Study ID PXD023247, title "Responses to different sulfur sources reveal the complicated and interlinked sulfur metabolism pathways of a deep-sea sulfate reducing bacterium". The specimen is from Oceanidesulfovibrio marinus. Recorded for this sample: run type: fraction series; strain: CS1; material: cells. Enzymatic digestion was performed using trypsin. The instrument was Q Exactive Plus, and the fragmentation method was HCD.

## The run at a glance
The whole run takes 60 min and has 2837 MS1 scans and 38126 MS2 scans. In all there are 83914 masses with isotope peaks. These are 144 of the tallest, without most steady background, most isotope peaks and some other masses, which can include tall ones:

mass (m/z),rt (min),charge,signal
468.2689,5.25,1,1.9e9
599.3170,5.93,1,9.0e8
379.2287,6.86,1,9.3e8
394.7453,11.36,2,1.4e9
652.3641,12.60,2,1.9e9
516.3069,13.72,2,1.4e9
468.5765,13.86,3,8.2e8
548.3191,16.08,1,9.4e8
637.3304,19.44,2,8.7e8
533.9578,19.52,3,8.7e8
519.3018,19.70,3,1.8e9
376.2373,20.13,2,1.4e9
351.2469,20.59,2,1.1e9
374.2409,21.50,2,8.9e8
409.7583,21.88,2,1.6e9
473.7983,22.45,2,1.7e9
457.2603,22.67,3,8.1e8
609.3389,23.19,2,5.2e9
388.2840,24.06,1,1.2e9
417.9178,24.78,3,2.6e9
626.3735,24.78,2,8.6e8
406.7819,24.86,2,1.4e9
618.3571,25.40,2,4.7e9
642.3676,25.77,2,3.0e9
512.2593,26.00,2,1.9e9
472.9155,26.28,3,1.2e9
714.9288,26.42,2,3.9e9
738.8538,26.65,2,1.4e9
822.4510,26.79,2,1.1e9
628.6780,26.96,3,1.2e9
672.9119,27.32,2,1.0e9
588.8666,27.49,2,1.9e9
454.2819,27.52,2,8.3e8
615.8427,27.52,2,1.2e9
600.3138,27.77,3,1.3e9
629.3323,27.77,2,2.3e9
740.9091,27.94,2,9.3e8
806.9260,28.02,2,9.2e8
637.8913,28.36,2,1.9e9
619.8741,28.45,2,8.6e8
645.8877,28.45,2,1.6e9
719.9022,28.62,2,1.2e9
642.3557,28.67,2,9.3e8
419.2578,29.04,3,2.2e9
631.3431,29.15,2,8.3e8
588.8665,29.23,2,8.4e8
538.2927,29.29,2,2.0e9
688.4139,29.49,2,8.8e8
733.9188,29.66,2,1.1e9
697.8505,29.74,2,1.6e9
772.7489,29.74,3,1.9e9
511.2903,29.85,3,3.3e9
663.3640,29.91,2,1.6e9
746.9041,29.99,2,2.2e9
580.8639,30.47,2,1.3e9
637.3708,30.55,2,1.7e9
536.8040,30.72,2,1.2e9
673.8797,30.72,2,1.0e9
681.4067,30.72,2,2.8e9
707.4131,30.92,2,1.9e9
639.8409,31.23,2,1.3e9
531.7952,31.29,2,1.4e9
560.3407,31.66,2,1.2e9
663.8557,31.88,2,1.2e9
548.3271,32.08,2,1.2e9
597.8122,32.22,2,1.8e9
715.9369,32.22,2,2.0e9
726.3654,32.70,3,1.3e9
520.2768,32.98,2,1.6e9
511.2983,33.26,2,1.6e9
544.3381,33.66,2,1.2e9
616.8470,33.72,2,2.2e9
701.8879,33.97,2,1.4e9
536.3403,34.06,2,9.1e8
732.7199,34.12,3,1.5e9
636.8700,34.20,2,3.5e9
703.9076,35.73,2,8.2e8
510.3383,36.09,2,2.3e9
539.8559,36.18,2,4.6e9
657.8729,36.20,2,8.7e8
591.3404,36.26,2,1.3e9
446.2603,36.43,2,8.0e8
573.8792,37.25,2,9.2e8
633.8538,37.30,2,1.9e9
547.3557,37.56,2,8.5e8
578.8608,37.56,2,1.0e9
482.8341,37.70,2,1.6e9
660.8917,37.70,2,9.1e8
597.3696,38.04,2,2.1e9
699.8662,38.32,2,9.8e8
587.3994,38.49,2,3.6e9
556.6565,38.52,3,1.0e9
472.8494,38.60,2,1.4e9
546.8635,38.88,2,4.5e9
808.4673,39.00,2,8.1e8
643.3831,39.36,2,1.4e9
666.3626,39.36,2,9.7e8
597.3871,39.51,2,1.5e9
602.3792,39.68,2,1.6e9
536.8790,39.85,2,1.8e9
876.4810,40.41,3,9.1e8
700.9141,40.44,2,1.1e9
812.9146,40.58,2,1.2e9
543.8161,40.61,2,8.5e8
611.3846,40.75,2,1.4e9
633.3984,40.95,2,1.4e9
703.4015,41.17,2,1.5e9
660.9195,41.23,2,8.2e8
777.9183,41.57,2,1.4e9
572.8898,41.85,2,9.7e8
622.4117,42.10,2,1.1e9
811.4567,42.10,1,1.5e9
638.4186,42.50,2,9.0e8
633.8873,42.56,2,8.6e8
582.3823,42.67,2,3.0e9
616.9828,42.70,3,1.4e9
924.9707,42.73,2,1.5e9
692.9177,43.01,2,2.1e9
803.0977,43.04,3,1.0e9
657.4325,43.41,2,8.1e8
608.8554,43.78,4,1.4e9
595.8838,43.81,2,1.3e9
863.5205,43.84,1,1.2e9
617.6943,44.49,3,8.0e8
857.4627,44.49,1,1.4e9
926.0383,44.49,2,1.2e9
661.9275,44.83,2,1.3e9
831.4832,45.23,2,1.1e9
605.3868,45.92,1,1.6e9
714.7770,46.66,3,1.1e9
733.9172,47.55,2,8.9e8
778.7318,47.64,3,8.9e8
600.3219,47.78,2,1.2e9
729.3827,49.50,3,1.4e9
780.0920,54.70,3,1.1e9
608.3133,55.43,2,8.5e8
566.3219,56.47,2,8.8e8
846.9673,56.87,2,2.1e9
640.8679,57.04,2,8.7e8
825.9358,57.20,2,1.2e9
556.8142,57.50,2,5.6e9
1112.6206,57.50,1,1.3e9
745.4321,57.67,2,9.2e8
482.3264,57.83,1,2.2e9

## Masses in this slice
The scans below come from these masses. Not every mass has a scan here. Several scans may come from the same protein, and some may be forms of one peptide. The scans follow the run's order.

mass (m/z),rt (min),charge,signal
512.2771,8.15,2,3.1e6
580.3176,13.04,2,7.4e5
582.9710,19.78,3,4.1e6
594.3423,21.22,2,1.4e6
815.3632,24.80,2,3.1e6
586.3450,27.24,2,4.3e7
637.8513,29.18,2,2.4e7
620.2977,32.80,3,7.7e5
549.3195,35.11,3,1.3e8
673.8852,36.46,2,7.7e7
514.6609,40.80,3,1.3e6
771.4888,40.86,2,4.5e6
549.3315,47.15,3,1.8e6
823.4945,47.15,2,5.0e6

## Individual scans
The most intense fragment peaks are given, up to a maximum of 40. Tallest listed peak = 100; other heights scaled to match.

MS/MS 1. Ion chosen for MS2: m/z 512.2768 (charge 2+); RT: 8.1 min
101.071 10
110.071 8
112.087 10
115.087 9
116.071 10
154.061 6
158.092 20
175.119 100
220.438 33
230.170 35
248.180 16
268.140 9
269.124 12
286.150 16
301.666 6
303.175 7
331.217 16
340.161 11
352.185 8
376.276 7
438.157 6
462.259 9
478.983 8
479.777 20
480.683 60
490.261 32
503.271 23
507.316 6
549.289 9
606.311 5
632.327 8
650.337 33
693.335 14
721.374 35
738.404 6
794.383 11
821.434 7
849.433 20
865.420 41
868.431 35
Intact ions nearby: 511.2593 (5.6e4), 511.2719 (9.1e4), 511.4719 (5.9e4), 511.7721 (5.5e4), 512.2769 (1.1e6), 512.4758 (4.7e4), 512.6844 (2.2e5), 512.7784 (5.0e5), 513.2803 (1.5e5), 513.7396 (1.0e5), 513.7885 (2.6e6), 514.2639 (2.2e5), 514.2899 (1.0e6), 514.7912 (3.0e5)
Ranking:
#1 (tmt)-TMSTAQR [99%]
Ion assignments:
101.071,imm Q
112.087,imm R-NH3
158.092,y1-NH3
175.119,y1
230.170,whole tag
286.150,y2-NH3
303.175,y2
331.217,b1
462.259,b2
503.271,parent-H2O^2
549.289,b3
632.327,b4-H2O
650.337,b4
693.335,y6
721.374,b5
821.434,a6
849.433,b6

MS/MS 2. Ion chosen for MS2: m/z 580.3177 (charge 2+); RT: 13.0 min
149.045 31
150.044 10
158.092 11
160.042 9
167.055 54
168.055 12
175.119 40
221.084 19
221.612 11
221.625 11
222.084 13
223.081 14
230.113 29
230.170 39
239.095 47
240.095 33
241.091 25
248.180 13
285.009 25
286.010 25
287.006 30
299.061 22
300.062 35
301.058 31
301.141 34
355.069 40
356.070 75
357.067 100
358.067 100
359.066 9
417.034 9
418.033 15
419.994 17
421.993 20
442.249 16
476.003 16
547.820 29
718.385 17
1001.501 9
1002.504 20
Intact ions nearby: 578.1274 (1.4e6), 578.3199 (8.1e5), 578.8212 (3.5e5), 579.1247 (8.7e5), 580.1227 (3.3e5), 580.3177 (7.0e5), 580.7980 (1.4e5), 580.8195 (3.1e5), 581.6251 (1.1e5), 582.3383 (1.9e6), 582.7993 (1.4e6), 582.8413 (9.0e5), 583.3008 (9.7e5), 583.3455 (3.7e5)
Ranking:
#1 (tmt)-PDSQGLSAR [50%]
Ion assignments:
158.092,y1-NH3
175.119,y1
230.170,whole tag
442.249,b2
718.385,y7

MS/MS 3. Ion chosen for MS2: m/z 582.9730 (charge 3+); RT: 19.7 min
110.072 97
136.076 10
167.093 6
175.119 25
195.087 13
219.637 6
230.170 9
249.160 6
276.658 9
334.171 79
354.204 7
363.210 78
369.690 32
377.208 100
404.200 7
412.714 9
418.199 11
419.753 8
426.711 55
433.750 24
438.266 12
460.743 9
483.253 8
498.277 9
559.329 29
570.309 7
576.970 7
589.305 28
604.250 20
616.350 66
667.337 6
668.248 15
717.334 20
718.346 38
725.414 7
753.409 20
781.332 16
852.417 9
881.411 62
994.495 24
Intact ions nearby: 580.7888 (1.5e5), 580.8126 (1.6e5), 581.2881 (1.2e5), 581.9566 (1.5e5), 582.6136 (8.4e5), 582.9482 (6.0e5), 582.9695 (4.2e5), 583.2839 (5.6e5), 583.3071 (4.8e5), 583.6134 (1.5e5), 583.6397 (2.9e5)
Ranking:
#1 (tmt)-TLDGHLYESQQAR [99%]
Ion assignments:
110.072,imm H
136.076,imm Y
167.093,internal-GH-CO
175.119,y1
195.087,internal-GH
230.170,whole tag
377.208,b5^2
433.750,b6^2
559.329,b3
576.970,parent-H2O^3
589.305,y5
616.350,b4
718.346,y6
725.414,a5
753.409,b5
881.411,y7
994.495,y8
Likely co-fragmented peptide: (tmt)-AHNDANILC(cam)M(ox)GER (3+), giving b2 438.266, b4 667.337, y5 668.248, y6 781.332, b6 852.417

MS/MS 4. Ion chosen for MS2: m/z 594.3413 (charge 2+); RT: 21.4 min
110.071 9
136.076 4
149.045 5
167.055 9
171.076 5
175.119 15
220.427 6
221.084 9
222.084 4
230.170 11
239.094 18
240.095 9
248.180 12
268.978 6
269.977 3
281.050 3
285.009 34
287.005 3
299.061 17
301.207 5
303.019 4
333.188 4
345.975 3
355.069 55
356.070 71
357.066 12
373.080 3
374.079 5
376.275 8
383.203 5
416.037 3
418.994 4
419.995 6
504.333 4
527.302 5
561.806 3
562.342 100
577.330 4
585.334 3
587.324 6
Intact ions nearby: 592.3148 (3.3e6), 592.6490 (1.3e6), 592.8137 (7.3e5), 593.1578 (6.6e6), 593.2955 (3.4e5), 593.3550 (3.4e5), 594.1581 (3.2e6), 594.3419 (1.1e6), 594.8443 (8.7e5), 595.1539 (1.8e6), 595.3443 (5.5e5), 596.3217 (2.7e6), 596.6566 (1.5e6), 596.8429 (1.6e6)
Ranking:
#1 (tmt)-AVGM(ox)LAPQR [90%]
Ion assignments:
175.119,y1
230.170,whole tag
301.207,b1
383.203,y3-NH3
562.342,parent-CH4SO^2
585.334,parent-H2O^2

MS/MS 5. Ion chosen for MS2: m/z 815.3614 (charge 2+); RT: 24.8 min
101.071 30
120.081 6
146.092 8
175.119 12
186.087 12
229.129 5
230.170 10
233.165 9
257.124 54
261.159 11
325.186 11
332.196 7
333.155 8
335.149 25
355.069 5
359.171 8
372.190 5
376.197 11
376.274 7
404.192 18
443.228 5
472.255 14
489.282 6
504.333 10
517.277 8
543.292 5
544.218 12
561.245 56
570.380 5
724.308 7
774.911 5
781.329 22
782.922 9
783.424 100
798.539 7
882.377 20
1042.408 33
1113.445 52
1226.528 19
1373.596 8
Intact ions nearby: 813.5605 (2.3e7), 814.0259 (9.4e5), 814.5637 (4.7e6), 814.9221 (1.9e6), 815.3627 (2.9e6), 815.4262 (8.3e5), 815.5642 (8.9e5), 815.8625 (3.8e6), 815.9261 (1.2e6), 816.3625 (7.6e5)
Ranking:
#1 AGQFLAC(cam)TGYPEC(cam)R [99%]
Ion assignments:
101.071,a2
120.081,imm F
175.119,y1
186.087,internal-GQ
229.129,a3
233.165,internal-FL-CO
257.124,b3
261.159,internal-FL
332.196,internal-FLA
333.155,internal-GQF
335.149,y2
376.197,a4
404.192,b4
489.282,a5
517.277,b5
544.218,y4-NH3
561.245,y4
724.308,y5
781.329,y6
882.377,y7
1042.408,y8
1113.445,y9
1226.528,y10
1373.596,y11

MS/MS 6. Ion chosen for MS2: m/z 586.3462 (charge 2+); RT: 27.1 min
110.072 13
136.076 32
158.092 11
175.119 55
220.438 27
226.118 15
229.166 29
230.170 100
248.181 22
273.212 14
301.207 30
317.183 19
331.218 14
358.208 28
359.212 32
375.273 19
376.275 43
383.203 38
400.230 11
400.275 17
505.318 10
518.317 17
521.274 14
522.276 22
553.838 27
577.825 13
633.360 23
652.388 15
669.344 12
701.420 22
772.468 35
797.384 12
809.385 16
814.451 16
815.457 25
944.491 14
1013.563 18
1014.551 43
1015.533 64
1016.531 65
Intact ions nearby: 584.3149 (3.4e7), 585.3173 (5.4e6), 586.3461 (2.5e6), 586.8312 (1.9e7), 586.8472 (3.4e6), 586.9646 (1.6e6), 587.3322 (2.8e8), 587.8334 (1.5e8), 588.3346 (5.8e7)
Ranking:
#1 (tmt)-AVGMLAPQR [99%]
Ion assignments:
158.092,y1-NH3
175.119,y1
230.170,whole tag
273.212,a1
301.207,b1
383.203,y3-NH3
400.230,y3
400.275,b2
577.825,parent-NH3^2
701.420,b5

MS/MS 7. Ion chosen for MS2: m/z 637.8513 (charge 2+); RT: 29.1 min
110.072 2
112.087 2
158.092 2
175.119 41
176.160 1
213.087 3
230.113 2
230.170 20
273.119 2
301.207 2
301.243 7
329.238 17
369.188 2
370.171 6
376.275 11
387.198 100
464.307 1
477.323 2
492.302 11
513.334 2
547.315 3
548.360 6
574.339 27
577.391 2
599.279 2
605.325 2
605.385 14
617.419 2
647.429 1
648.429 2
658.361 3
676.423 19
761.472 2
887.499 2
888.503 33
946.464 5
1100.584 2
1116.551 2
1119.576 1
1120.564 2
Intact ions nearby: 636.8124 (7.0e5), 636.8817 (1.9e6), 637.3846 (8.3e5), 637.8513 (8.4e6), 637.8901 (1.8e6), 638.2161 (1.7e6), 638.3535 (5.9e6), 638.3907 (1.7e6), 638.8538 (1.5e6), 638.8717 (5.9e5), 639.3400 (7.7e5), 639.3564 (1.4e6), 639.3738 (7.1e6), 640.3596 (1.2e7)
Ranking:
#1 (tmt)-VYLAPDPDR [99%]
Ion assignments:
112.087,imm R-NH3
158.092,y1-NH3
175.119,y1
213.087,internal-PD
230.170,whole tag
273.119,y2-NH3
301.243,a1
329.238,b1
369.188,y3-H2O
370.171,y3-NH3
387.198,y3
464.307,a2
492.302,b2
577.391,a3
599.279,y5
605.385,b3
648.429,a4
676.423,b4
888.503,b6
946.464,y8
1100.584,b8

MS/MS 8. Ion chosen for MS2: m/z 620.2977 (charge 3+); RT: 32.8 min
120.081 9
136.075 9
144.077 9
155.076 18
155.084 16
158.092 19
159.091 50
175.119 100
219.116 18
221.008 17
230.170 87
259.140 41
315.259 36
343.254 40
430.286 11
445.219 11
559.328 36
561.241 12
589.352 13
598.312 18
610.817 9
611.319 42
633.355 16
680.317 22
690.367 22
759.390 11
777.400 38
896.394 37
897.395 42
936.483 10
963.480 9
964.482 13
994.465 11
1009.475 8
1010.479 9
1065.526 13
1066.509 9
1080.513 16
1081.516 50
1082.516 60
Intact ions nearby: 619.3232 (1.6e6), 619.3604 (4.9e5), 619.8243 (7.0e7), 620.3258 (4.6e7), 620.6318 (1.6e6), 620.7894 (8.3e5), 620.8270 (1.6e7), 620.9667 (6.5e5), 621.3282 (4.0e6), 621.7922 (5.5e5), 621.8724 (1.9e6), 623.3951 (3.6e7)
Ranking:
#1 (tmt)-AGQFLAC(cam)TGYPEC(cam)R [50%]
Ion assignments:
120.081,imm F
136.075,imm Y
158.092,y1-NH3
175.119,y1
230.170,whole tag
561.241,y4
633.355,b4

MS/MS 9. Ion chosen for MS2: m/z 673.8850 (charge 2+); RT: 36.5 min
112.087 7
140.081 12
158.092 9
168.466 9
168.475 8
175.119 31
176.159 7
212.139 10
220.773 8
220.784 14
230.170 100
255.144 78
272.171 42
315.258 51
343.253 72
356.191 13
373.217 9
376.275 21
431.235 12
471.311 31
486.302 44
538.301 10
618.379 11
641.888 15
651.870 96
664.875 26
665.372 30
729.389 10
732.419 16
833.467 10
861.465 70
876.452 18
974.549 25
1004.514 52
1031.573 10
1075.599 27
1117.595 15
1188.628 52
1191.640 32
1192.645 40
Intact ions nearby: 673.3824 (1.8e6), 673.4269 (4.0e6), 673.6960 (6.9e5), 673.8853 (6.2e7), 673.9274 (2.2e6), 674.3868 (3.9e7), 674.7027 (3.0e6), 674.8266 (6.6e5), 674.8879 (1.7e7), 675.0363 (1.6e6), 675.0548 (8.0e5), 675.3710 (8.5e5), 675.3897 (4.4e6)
Ranking:
#1 (tmt)-IQFNEITPR [99%]
Ion assignments:
112.087,imm R-NH3
158.092,y1-NH3
175.119,y1
230.170,whole tag
255.144,y2-NH3
272.171,y2
315.258,a1
343.253,b1
356.191,y3-NH3
373.217,y3
471.311,b2
486.302,y4
618.379,b3
664.875,parent-H2O^2
665.372,parent-NH3^2
729.389,y6
732.419,b4
833.467,a5
861.465,b5
876.452,y7
974.549,b6
1004.514,y8
1075.599,b7

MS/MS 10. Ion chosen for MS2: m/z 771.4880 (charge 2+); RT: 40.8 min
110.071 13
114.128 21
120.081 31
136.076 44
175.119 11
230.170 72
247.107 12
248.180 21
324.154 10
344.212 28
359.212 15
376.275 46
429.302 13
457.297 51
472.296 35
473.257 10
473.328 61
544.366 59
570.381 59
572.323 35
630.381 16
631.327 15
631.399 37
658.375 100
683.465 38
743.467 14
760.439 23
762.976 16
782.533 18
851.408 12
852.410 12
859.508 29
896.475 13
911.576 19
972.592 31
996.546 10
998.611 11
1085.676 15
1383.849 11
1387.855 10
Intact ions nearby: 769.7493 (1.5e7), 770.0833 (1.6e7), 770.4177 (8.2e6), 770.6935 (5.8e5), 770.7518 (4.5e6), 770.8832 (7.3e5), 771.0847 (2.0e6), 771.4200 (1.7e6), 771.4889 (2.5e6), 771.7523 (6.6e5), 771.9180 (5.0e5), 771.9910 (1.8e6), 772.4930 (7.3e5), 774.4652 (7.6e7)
Ranking:
#1 (tmt)-NLIIVESPAK(tmt) [99%]
Ion assignments:
230.170,whole tag
344.212,b1
376.275,y1
429.302,a2
457.297,b2
544.366,y3
570.381,b3
631.399,y4
683.465,b4
760.439,y5
762.976,parent-NH3^2
782.533,b5
859.508,y6
911.576,b6
972.592,y7
998.611,b7
1085.676,y8

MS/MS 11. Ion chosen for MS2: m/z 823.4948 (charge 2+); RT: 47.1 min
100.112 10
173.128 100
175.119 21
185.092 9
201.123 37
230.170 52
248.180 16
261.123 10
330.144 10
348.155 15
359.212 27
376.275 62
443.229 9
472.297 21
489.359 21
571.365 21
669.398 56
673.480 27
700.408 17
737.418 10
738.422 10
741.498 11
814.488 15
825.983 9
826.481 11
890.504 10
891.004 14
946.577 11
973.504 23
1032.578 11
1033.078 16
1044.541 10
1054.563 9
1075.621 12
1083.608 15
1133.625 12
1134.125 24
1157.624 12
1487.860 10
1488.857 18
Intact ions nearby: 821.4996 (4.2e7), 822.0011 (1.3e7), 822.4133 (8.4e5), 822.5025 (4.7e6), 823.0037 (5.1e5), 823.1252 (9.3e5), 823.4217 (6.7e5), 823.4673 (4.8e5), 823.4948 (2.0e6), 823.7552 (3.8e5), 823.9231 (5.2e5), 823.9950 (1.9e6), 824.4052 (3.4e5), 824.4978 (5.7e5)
Ranking:
#1 (tmt)-ELVESADALLK(tmt) [99%]
Ion assignments:
230.170,whole tag
359.212,b1
376.275,y1
472.297,b2
489.359,y2
571.365,b3
673.480,y4
700.408,b4
814.488,parent-H2O^2
946.577,y7
973.504,b7
1044.541,b8
1075.621,y8
1157.624,b9

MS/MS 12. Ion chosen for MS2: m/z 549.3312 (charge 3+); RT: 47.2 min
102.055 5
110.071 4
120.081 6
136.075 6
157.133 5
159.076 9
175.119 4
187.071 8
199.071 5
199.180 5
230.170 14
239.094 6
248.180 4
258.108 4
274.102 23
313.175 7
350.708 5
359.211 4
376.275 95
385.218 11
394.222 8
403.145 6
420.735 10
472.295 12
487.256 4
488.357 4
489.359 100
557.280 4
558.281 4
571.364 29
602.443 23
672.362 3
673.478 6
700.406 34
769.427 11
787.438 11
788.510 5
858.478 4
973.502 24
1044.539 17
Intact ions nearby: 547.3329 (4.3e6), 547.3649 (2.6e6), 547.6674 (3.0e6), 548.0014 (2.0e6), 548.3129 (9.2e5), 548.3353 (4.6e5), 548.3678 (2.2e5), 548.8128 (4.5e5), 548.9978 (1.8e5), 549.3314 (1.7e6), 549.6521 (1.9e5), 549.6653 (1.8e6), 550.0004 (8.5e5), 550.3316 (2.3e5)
The same neutral mass as scan 11, in a different charge state and at about the same time. Shared peaks include that scan's b2, b3, b4, b7, b8, y1, y2 and y4.
Ranking:
#1 (tmt)-ELVESADALLK(tmt) [99%]
Ion assignments:
102.055,imm E
159.076,internal-SA
187.071,internal-AD
230.170,whole tag
258.108,internal-ADA
274.102,internal-SAD
359.211,b1
376.275,y1
403.145,internal-ESAD
472.295,b2
489.359,y2
571.364,b3
602.443,y3
673.478,y4
700.406,b4
769.427,b5-H2O
787.438,b5
788.510,y5
858.478,b6
973.502,b7
1044.539,b8

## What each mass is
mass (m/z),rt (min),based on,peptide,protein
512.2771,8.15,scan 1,(tmt)-TMSTAQR,topA
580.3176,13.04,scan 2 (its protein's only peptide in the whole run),(tmt)-PDSQGLSAR (only a guess),"Mechanosensitive ion channel (A0ABX6NHK5), if the peptide is right (rests on one peptide)"
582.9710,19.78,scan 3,(tmt)-TLDGHLYESQQAR,topA
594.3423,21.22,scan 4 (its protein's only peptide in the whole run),(tmt)-AVGM(ox)LAPQR,Heme lyase CcmF/NrfE family subunit (A0ABX6NFC6) (rests on one peptide)
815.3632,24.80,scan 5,AGQFLAC(cam)TGYPEC(cam)R,topA
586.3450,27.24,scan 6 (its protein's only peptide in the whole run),(tmt)-AVGMLAPQR,Heme lyase CcmF/NrfE family subunit (A0ABX6NFC6) (rests on one peptide)
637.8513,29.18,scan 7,(tmt)-VYLAPDPDR,topA
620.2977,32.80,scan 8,(tmt)-AGQFLAC(cam)TGYPEC(cam)R (only a guess),"topA, if the peptide is right"
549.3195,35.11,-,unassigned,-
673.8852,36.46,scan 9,(tmt)-IQFNEITPR,topA
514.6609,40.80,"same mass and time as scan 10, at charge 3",(tmt)-NLIIVESPAK(tmt),topA
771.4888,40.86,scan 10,(tmt)-NLIIVESPAK(tmt),topA
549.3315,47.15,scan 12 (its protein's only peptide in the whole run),(tmt)-ELVESADALLK(tmt),histidine kinase (A0A6P1ZEA3) (rests on one peptide)
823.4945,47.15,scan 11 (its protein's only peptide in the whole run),(tmt)-ELVESADALLK(tmt),histidine kinase (A0A6P1ZEA3) (rests on one peptide)

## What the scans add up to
- Scans 1, 3, 5, 7, 9 and 10: 6 peptides of DNA topoisomerase 1 (topA, A0ABX6NIU0). These scans cover residues 4-13, 77-85, 108-116, 127-139, 280-286 and 593-606 of its 757 residues. Scan 8 may belong here too.